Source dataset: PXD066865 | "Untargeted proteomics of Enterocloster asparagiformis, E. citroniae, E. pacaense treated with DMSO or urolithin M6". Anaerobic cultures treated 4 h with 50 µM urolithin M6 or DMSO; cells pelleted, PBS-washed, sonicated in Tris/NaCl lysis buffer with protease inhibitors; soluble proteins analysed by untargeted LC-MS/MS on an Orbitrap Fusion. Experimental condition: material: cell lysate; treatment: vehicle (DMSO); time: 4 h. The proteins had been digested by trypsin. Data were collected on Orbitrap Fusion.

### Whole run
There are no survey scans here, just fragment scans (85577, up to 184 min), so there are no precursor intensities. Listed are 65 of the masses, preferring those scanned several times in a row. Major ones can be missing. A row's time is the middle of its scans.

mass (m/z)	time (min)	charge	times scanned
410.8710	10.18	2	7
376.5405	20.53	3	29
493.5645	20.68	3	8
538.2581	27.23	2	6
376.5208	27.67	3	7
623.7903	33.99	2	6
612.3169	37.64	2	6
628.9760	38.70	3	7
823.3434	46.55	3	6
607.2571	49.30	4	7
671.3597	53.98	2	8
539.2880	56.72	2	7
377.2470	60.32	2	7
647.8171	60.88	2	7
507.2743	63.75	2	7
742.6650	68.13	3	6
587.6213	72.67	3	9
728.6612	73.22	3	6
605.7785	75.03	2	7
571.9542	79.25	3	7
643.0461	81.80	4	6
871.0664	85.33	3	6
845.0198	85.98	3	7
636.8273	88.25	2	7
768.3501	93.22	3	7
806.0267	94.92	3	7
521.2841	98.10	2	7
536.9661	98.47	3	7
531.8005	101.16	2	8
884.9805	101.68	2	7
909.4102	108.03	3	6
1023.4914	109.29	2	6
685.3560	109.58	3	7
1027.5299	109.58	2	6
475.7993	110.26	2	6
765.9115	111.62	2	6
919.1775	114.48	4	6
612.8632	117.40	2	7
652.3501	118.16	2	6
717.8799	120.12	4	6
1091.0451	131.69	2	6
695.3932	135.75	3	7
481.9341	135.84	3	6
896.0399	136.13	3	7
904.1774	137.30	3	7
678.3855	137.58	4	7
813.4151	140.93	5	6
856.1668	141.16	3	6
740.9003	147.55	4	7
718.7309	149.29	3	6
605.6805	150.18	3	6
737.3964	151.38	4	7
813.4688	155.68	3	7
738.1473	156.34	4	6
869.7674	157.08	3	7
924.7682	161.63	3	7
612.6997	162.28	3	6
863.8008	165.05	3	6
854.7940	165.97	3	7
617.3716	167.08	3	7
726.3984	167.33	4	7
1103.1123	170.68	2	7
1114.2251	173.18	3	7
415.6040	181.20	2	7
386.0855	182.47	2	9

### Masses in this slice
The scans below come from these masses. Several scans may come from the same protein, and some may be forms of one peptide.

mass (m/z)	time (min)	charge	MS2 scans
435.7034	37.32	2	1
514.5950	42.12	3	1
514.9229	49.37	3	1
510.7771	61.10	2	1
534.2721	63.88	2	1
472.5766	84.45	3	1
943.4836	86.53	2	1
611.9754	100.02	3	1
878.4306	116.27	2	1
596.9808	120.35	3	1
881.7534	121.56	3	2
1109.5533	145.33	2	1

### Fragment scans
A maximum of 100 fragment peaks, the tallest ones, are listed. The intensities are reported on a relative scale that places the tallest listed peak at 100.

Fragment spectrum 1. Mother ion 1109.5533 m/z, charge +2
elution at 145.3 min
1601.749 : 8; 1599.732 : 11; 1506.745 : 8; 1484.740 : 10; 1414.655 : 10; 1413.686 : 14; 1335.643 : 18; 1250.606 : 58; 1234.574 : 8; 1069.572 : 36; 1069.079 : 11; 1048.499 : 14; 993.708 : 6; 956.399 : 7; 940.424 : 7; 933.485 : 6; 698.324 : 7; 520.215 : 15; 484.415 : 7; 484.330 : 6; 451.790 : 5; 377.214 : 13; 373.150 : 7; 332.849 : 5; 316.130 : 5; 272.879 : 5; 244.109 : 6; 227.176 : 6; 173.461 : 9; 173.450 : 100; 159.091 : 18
Shortlist: {"ILLDEEGLTWDEAWAVTTR": "fairly confident, 90%"}
Protein: Alpha-1,4 glucan phosphorylase (glgP, C0D3N1, [Clostridium] asparagiforme)
Peak annotations: 377.214 (y3); 933.485 (y8); 1048.499 (y9); 1234.574 (y10); 1335.643 (y11); 227.176 (b2); 1414.655 (b12); 159.091 (immonium W)

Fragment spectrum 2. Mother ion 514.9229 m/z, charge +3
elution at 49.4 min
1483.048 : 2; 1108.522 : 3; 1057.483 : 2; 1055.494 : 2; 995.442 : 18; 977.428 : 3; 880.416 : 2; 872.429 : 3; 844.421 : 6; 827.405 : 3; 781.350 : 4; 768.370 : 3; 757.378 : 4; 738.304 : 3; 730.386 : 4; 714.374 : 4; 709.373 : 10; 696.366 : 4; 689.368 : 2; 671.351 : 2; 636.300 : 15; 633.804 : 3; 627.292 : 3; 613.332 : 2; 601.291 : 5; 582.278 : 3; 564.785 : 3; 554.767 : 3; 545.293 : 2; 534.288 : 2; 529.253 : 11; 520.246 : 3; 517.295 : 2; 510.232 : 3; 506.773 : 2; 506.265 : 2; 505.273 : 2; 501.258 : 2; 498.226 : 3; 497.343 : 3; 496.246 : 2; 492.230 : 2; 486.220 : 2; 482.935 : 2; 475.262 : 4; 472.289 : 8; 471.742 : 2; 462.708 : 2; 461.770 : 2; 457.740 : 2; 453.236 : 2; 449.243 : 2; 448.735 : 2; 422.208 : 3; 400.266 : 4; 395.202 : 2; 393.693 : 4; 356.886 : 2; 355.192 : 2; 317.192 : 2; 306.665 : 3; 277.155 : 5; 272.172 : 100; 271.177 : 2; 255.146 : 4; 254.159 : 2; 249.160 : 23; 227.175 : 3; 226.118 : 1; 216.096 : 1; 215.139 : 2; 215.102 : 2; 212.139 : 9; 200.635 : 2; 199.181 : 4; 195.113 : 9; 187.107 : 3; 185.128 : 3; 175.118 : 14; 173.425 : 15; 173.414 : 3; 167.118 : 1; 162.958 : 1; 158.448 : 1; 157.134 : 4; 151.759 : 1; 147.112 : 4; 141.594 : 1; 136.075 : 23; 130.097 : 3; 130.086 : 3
Shortlist: {"YIKEHN[Deamidated]GVDVDPR": "confident, 99%"}
Protein: Alpha-1,4 glucan phosphorylase (glgP, C0D3N1, [Clostridium] asparagiforme)
Peak annotations: 175.118 (y1); 272.172 (y2); 601.291 (y5); 757.378 (y7); 633.804 (y11++); 277.155 (b2); 534.288 (b4); 671.351 (b5); 393.693 (b6++); 422.208 (b7++); 471.742 (b8++); 1057.483 (b9); 529.253 (b9++); 636.300 (b11++); 254.159 (y2-H2O); 255.146 (y2-NH3); 768.370 (b6-H2O); 520.246 (b9-H2O++); 627.292 (b11-H2O++); 249.160 (a2); 187.107 (int VD-CO); 215.102 (int VD); 395.202 (int KEH); 510.232 (int KEHN[Deamidated]); 136.075 (immonium Y)

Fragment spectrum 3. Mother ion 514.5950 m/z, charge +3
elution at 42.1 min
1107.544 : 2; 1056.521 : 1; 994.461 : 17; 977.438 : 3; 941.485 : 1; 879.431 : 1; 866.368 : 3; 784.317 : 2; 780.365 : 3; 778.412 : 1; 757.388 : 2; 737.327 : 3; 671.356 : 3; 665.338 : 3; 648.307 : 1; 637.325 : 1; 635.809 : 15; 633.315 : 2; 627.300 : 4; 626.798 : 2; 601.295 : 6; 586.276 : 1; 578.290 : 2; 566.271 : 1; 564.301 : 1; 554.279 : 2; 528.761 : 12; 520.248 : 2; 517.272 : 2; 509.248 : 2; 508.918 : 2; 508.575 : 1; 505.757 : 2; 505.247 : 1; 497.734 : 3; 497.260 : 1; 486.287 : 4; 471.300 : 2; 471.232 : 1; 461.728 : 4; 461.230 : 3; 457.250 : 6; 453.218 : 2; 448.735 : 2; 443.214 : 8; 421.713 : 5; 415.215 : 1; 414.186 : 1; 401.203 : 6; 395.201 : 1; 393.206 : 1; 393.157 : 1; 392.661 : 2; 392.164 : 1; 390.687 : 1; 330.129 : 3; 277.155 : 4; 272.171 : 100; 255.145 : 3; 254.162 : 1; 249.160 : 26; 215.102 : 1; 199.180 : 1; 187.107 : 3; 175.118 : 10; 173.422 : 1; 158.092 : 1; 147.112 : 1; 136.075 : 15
Compared with scan 2, the neutral mass is about 0.98 Da lighter. The peaks in common include scan 2's b2, b5, y1, y2, y5 and y7. Shifted by that mass, divided by the ion's charge: that scan's b6++ to 393.206, b7++ to 421.713, b9 to 1056.521, b9++ to 528.761, b11++ to 635.809.
Shortlist: {"YIKEHNGVDVDPR": "confident, 99%"}
Protein: Alpha-1,4 glucan phosphorylase (glgP, C0D3N1, [Clostridium] asparagiforme)
Peak annotations: 175.118 (y1); 272.171 (y2); 601.295 (y5); 757.388 (y7); 633.315 (y11++); 277.155 (b2); 671.356 (b5); 393.206 (b6++); 421.713 (b7++); 941.485 (b8); 1056.521 (b9); 528.761 (b9++); 578.290 (b10++); 635.809 (b11++); 158.092 (y1-NH3); 254.162 (y2-H2O); 255.145 (y2-NH3); 517.272 (b4-NH3); 520.248 (b9-NH3++); 626.798 (b11-H2O++); 627.300 (b11-NH3++); 249.160 (a2); 508.918 (parent-NH3+++); 187.107 (int VD-CO); 215.102 (int VD); 330.129 (int DVD); 509.248 (int KEHN); 136.075 (immonium Y)

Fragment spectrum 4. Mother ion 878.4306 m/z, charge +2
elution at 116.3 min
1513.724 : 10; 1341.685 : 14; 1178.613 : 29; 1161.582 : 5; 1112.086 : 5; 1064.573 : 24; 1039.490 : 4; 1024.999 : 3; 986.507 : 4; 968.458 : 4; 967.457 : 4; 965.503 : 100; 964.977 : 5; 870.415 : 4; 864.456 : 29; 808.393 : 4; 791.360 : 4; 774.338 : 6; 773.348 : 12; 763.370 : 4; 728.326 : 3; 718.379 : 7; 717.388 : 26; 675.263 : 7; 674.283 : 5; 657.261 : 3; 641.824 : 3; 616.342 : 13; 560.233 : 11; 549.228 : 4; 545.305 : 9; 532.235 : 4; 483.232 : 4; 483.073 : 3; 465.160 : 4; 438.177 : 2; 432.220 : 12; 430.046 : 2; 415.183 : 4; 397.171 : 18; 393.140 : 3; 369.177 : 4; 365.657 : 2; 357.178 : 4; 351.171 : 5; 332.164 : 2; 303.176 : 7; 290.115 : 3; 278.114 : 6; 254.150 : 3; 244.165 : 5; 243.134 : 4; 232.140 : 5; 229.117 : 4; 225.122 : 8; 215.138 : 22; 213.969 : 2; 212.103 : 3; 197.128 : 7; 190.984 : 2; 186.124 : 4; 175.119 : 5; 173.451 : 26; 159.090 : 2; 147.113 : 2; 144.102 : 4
Shortlist: {"EIGDYNVTFTALEAGR": "confident, 99%"}
Protein: Lipoprotein (WMQ36_21035, A0ABV1DCH6, Enterocloster hominis)
Peak annotations: 175.119 (y1); 232.140 (y2); 303.176 (y3); 432.220 (y4); 545.305 (y5); 616.342 (y6); 717.388 (y7); 864.456 (y8); 965.503 (y9); 1064.573 (y10); 1178.613 (y11); 1341.685 (y12); 1513.724 (y14); 243.134 (b2); 415.183 (b4); 791.360 (b7); 1161.582 (y11-NH3); 225.122 (b2-H2O); 397.171 (b4-H2O); 560.233 (b5-H2O); 674.283 (b6-H2O); 675.263 (b6-NH3); 773.348 (b7-H2O); 215.138 (a2); 278.114 (int YN); 393.140 (int DYN)

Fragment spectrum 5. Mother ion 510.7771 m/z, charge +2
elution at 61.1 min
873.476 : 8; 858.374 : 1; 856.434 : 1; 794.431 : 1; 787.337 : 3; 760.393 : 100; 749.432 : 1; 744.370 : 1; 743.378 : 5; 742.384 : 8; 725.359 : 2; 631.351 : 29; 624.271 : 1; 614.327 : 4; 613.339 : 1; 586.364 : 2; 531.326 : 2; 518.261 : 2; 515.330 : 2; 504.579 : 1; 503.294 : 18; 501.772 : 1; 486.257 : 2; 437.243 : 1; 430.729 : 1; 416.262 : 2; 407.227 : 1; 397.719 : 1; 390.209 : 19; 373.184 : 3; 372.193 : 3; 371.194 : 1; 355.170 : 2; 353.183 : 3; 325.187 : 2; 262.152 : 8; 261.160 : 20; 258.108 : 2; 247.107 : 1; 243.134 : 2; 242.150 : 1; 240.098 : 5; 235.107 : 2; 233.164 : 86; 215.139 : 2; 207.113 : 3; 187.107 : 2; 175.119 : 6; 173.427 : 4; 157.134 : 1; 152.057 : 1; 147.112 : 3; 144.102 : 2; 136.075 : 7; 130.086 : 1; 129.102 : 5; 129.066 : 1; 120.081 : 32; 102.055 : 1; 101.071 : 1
Shortlist: {"FIEQIQSR": "confident, 99%"}
Protein: Alpha-1,4 glucan phosphorylase (glgP, C0D3N1, [Clostridium] asparagiforme)
Peak annotations: 175.119 (y1); 262.152 (y2); 503.294 (y4); 760.393 (y6); 873.476 (y7); 437.243 (y7++); 261.160 (b2); 518.261 (b4); 631.351 (b5); 373.184 (y3-NH3); 743.378 (y6-NH3); 372.193 (b3-H2O); 613.339 (b5-H2O); 742.384 (b6-NH3); 233.164 (a2); 501.772 (parent-H2O++); 215.139 (int IE-CO); 240.098 (int EQ-H2O); 242.150 (int QI); 243.134 (int IE); 258.108 (int EQ); 353.183 (int IEQ-H2O); 371.194 (int IEQ); 101.071 (immonium Q); 102.055 (immonium E); 120.081 (immonium F)

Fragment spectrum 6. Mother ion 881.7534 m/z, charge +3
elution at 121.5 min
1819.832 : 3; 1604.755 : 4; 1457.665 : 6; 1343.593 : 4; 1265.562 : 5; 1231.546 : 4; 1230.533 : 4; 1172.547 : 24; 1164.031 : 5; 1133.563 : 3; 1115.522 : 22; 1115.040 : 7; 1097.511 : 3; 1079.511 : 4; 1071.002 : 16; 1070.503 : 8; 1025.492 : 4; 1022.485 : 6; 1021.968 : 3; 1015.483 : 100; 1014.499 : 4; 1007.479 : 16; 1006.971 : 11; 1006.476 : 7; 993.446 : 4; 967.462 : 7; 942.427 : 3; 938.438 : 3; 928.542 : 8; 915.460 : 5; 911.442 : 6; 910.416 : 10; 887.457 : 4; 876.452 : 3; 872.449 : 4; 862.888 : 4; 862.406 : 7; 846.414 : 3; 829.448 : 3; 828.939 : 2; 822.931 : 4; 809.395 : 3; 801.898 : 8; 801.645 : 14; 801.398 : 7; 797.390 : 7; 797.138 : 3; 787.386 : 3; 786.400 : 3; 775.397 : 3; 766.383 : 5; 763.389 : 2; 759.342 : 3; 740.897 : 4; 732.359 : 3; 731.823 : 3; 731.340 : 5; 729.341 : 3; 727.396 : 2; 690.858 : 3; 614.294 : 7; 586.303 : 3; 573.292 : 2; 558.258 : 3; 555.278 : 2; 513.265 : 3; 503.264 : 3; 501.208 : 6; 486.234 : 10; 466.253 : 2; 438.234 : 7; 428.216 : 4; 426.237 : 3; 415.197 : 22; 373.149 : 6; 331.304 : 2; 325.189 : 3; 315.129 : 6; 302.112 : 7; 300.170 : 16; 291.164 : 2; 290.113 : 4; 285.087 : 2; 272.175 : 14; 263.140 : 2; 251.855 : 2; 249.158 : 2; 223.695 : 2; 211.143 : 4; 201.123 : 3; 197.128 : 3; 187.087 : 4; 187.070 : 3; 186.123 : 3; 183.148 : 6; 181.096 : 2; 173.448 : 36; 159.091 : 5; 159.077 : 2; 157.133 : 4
Shortlist: {"IWDAQPINTFNLDSFDRGDYQK": "confident, 99%"}
Protein: Alpha-1,4 glucan phosphorylase (glgP, C0D3N1, [Clostridium] asparagiforme)
Peak annotations: 438.234 (y3); 766.383 (y6); 1115.522 (y9); 558.258 (y9++); 1230.533 (y10); 1457.665 (y12); 729.341 (y12++); 1819.832 (y15); 910.416 (y15++); 1015.483 (y17++); 1079.511 (y18++); 1115.040 (y19++); 1172.547 (y20++); 300.170 (b2); 415.197 (b3); 486.234 (b4); 614.294 (b5); 1097.511 (y9-H2O); 1006.476 (y17-H2O++); 1006.971 (y17-NH3++); 1070.503 (y18-H2O++); 1071.002 (y18-NH3++); 1164.031 (y20-NH3++); 1022.485 (b9-NH3); 272.175 (a2); 159.077 (int DA-CO); 183.148 (int PI-CO); 187.070 (int DA); 211.143 (int PI); 302.112 (int WD); 315.129 (int DAQ); 325.189 (int PIN); 373.149 (int WDA); 426.237 (int PINT); 501.208 (int WDAQ); 159.091 (immonium W); 1007.479 (y17-NH3++ isotope); 1231.546 (y10 isotope)

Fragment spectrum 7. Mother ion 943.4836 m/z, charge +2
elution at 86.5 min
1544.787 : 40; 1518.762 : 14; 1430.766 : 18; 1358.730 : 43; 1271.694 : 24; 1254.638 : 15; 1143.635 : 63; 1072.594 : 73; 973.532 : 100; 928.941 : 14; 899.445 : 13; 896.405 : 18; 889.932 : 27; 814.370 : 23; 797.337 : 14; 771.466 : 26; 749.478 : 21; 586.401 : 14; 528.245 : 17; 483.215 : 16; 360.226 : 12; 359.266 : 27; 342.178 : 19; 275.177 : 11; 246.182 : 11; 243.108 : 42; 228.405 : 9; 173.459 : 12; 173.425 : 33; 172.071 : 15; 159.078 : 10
Shortlist: {"GNAVDASQAVSDGQQVLVK": "confident, 99%"}
Protein: Lipoprotein (WMQ36_21035, A0ABV1DCH6, Enterocloster hominis)
Peak annotations: 246.182 (y2); 359.266 (y3); 586.401 (y5); 771.466 (y7); 973.532 (y9); 1072.594 (y10); 1143.635 (y11); 1271.694 (y12); 1358.730 (y13); 1544.787 (y15); 172.071 (b2); 243.108 (b3); 342.178 (b4); 528.245 (b6); 814.370 (b9); 797.337 (b9-NH3); 896.405 (b10-NH3); 159.078 (int AS)

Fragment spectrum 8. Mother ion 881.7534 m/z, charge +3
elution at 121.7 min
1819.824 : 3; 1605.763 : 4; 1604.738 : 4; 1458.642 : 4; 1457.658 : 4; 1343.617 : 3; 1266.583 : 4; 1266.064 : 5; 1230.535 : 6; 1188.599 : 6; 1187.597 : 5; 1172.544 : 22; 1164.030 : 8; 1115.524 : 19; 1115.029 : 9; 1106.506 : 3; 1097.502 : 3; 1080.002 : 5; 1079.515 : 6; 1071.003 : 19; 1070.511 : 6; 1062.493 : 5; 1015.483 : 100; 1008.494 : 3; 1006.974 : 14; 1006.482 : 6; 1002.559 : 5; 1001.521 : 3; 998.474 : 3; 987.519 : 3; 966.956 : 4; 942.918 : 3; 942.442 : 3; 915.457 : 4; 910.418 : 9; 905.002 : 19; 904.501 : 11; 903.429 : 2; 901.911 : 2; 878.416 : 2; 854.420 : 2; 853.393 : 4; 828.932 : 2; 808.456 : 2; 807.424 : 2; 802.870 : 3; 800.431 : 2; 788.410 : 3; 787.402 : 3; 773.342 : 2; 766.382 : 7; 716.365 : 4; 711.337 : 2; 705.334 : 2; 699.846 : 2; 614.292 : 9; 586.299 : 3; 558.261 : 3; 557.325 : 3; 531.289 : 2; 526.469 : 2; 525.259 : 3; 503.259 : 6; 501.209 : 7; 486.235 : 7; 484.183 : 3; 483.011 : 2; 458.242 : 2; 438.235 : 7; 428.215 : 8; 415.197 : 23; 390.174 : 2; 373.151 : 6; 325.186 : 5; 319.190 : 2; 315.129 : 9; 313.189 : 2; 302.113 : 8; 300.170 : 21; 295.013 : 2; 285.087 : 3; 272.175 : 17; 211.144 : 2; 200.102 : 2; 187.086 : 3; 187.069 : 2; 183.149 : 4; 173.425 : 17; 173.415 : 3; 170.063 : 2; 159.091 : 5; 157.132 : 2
Same precursor as scan 6 and at about the same time. Recurring here: that scan's y10, y12, y15, y15++, y17++, y18++, y19++ and y20++.
Shortlist: {"IWDAQPINTFNLDSFDRGDYQK": "confident, 99%"}
Protein: Alpha-1,4 glucan phosphorylase (glgP, C0D3N1, [Clostridium] asparagiforme)
Peak annotations: 438.235 (y3); 766.382 (y6); 558.261 (y9++); 1230.535 (y10); 1343.617 (y11); 1457.658 (y12); 1604.738 (y13); 802.870 (y13++); 853.393 (y14++); 1819.824 (y15); 910.418 (y15++); 966.956 (y16++); 1015.483 (y17++); 1079.515 (y18++); 1115.029 (y19++); 1172.544 (y20++); 300.170 (b2); 415.197 (b3); 486.235 (b4); 614.292 (b5); 711.337 (b6); 1097.502 (y9-H2O); 901.911 (y15-NH3++); 1006.482 (y17-H2O++); 1006.974 (y17-NH3++); 1070.511 (y18-H2O++); 1071.003 (y18-NH3++); 1106.506 (y19-NH3++); 1164.030 (y20-NH3++); 272.175 (a2); 458.242 (a4); 586.299 (a5); 183.149 (int PI-CO); 200.102 (int AQ); 211.144 (int PI); 302.113 (int WD); 315.129 (int DAQ); 325.186 (int PIN); 373.151 (int WDA); 501.209 (int WDAQ); 159.091 (immonium W); 1115.524 (y19++ isotope)

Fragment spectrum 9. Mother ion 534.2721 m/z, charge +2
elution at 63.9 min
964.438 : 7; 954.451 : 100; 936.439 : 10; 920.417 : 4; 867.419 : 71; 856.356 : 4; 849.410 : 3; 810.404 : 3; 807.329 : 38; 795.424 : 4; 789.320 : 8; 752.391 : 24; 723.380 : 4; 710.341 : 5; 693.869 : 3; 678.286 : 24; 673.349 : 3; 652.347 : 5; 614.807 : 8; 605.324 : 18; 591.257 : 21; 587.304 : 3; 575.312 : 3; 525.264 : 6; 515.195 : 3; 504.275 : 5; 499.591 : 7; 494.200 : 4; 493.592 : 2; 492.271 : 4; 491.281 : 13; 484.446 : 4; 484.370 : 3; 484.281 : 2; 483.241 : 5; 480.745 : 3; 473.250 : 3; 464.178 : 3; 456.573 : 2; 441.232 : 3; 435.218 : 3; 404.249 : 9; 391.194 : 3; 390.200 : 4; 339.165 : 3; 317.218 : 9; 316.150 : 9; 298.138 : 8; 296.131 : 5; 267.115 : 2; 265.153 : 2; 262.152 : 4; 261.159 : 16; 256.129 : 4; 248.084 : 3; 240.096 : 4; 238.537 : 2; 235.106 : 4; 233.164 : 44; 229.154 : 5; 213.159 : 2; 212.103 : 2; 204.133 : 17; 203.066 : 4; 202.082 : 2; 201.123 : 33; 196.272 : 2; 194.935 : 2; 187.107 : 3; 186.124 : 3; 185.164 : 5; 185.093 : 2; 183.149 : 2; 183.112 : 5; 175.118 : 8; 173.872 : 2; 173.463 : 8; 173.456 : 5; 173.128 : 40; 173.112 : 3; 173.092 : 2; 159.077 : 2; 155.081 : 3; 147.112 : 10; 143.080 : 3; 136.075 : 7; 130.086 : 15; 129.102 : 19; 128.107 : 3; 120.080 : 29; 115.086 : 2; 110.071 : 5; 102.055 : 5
Shortlist: {"ISDFNSSLGK": "confident, 99%"}
Protein: Lipoprotein (WMQ36_21035, A0ABV1DCH6, Enterocloster hominis)
Peak annotations: 147.112 (y1); 204.133 (y2); 317.218 (y3); 404.249 (y4); 491.281 (y5); 605.324 (y6); 752.391 (y7); 867.419 (y8); 954.451 (y9); 201.123 (b2); 316.150 (b3); 129.102 (y1-H2O); 130.086 (y1-NH3); 186.124 (y2-H2O); 187.107 (y2-NH3); 849.410 (y8-H2O); 936.439 (y9-H2O); 183.112 (b2-H2O); 298.138 (b3-H2O); 173.128 (a2); 525.264 (parent-H2O++); 202.082 (int NS); 203.066 (int SD); 464.178 (int SDFN); 120.080 (immonium F)

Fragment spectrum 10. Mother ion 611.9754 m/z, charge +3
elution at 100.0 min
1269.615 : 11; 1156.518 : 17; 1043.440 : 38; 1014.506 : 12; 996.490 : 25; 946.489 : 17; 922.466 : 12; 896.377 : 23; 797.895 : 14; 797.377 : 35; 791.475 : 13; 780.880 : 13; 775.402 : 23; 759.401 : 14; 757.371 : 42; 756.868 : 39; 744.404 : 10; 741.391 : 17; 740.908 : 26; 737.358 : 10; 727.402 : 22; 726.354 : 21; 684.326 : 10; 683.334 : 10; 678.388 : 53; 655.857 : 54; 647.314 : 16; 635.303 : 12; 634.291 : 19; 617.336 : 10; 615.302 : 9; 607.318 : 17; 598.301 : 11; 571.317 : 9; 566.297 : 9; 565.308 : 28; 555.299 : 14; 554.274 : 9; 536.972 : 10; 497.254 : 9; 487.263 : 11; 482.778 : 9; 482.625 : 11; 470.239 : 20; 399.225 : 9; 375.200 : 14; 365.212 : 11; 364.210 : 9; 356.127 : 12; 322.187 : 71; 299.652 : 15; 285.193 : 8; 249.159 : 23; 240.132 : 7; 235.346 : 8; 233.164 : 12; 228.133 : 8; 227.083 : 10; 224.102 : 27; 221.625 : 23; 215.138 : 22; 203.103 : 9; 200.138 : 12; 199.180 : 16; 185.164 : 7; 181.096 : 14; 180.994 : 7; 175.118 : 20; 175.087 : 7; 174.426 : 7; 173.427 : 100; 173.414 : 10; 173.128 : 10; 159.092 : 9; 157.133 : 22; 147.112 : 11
Shortlist: {"SSDRADTYFILKDFR": "fairly confident, 90%"}
Protein: Alpha-1,4 glucan phosphorylase (glgP, C0D3N1, [Clostridium] asparagiforme)
Peak annotations: 175.118 (y1); 322.187 (y2); 565.308 (y4); 678.388 (y5); 791.475 (y6); 896.377 (b8); 1043.440 (b9); 1156.518 (b10); 1269.615 (b11); 635.303 (b11++); 756.868 (b13++); 757.371 (b13++ isotope)

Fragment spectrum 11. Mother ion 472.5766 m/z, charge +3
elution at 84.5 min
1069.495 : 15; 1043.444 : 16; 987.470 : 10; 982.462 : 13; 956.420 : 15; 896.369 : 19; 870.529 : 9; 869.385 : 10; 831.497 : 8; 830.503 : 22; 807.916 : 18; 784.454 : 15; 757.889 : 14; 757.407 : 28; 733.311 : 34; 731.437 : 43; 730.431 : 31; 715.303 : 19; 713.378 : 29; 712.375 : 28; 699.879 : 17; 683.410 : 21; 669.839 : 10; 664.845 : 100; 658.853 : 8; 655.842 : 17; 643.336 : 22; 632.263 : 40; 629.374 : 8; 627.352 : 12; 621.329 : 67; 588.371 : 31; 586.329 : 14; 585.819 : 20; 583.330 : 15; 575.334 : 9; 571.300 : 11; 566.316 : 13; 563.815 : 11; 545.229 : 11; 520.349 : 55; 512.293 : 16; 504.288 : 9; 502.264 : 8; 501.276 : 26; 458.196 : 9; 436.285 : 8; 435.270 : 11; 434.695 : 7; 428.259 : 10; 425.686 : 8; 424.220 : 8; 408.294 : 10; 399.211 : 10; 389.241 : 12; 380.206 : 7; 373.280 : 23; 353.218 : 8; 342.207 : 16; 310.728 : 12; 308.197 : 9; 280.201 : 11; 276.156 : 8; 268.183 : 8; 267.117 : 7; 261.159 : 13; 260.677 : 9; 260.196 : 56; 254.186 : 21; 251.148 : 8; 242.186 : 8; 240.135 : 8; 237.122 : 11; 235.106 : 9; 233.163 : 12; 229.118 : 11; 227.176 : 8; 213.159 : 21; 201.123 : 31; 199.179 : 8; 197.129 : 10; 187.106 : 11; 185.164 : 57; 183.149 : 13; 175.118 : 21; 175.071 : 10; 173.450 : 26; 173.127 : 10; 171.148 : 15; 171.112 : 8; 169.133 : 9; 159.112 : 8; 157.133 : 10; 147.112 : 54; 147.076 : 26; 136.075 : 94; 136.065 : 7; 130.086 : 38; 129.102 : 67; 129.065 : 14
Relative to scan 10, this peptide measures about 418.20 Da lighter. Recurring here: scan 10's b8 and b9. Shifted by that mass: that scan's y4 to 147.112 (y1 here), y5 to 260.196 (y2 here), y6 to 373.280 (y3 here).
Shortlist: {"SSDRADTYFILK": "confident, 99%"}
Protein: Alpha-1,4 glucan phosphorylase (glgP, C0D3N1, [Clostridium] asparagiforme)
Peak annotations: 147.112 (y1); 260.196 (y2); 373.280 (y3); 520.349 (y4); 260.677 (y4++); 683.410 (y5); 342.207 (y5++); 784.454 (y6); 563.815 (y9++); 621.329 (y10++); 664.845 (y11++); 175.071 (b2); 632.263 (b6); 733.311 (b7); 896.369 (b8); 1043.444 (b9); 129.102 (y1-H2O); 130.086 (y1-NH3); 242.186 (y2-H2O); 655.842 (y11-H2O++); 715.303 (b7-H2O); 147.076 (a2); 424.220 (int YFI); 458.196 (int DRAD); 136.075 (immonium Y)

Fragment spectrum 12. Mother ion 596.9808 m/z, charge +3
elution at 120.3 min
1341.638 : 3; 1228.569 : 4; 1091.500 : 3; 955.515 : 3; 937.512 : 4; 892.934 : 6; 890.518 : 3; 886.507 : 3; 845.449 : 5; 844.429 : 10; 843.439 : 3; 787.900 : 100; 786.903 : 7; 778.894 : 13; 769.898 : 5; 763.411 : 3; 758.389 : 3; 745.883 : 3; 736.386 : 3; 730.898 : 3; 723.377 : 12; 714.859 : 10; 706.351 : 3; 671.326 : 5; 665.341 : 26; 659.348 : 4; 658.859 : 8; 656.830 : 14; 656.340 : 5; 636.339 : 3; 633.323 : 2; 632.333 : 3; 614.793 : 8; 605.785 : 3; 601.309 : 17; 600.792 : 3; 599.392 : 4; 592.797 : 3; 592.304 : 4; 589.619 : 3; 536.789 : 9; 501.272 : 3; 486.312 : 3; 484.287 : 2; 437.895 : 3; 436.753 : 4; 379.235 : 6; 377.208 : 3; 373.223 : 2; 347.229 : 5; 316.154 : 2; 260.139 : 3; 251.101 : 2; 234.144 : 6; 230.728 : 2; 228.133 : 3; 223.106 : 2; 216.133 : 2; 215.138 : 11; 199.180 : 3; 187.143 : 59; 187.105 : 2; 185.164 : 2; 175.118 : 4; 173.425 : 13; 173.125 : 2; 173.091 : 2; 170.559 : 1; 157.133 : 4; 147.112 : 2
Shortlist: {"TIEEYVRDIWHLSK": "confident, 99%"}
Protein: Alpha-1,4 glucan phosphorylase (glgP, C0D3N1, [Clostridium] asparagiforme)
Peak annotations: 147.112 (y1); 234.144 (y2); 347.229 (y3); 484.287 (y4); 658.859 (y10++); 723.377 (y11++); 787.900 (y12++); 844.429 (y13++); 215.138 (b2); 216.133 (y2-H2O); 714.859 (y11-NH3++); 778.894 (y12-H2O++); 769.898 (b12-NH3++); 187.143 (a2)

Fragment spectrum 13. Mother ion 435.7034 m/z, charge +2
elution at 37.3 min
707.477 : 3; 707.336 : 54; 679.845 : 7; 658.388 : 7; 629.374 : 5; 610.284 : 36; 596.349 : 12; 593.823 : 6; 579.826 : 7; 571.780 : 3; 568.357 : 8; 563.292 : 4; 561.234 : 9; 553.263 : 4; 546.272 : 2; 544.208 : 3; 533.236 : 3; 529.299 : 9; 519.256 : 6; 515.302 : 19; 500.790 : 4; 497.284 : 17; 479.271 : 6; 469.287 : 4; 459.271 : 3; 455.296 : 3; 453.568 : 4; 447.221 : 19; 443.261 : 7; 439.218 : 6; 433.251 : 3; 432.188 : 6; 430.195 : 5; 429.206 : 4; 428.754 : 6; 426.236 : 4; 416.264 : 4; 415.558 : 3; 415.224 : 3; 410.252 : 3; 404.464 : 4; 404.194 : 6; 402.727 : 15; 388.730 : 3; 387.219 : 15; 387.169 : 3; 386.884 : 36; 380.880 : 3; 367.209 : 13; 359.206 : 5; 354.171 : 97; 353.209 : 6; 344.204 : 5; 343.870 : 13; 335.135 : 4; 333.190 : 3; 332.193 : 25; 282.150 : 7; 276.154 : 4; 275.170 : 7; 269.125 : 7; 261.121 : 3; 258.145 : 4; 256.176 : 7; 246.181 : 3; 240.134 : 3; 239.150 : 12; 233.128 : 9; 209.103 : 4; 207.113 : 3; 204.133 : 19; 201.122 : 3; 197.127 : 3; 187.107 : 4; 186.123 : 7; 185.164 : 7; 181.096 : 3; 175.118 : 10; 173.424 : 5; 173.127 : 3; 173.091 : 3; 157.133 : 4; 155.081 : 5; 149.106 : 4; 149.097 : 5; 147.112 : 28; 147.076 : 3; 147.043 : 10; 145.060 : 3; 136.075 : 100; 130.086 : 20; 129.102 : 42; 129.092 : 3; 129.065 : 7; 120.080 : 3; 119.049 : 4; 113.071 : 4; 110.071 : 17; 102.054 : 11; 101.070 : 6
Shortlist: {"YPGNYEK": "confident, 99%"}
Protein: Alpha-1,4 glucan phosphorylase (glgP, C0D3N1, [Clostridium] asparagiforme)
Peak annotations: 147.112 (y1); 276.154 (y2); 439.218 (y3); 553.263 (y4); 610.284 (y5); 707.336 (y6); 354.171 (y6++); 261.121 (b2); 432.188 (b4); 129.102 (y1-H2O); 130.086 (y1-NH3); 258.145 (y2-H2O); 233.128 (a2); 404.194 (a4); 269.125 (int PGN); 335.135 (int GNY); 561.234 (int PGNYE); 102.054 (immonium E); 136.075 (immonium Y)

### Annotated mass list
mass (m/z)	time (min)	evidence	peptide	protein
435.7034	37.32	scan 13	YPGNYEK	glgP
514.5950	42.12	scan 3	YIKEHNGVDVDPR	glgP
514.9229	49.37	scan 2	YIKEHN[Deamidated]GVDVDPR	glgP
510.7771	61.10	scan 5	FIEQIQSR	glgP
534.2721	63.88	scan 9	ISDFNSSLGK	Lipoprotein (A0ABV1DCH6)
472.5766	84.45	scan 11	SSDRADTYFILK	glgP
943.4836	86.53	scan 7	GNAVDASQAVSDGQQVLVK	Lipoprotein (A0ABV1DCH6)
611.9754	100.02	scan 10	SSDRADTYFILKDFR	glgP
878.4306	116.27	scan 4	EIGDYNVTFTALEAGR	Lipoprotein (A0ABV1DCH6)
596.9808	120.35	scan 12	TIEEYVRDIWHLSK	glgP
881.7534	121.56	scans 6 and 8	IWDAQPINTFNLDSFDRGDYQK	glgP
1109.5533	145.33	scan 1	ILLDEEGLTWDEAWAVTTR	glgP

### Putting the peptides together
- Scans 1, 2, 3, 5, 6, 8, 10, 11, 12 and 13: 8 peptides of Alpha-1,4 glucan phosphorylase (glgP, C0D3N1, [Clostridium] asparagiforme). These scans cover residues 230-251, 331-349, 389-403, 524-536, 747-761 and 799-812 of its 817 residues.
- Scans 4, 7 and 9: 3 peptides of Lipoprotein (WMQ36_21035, A0ABV1DCH6, Enterocloster hominis). These scans cover residues 71-80, 125-140 and 158-176 of its 217 residues.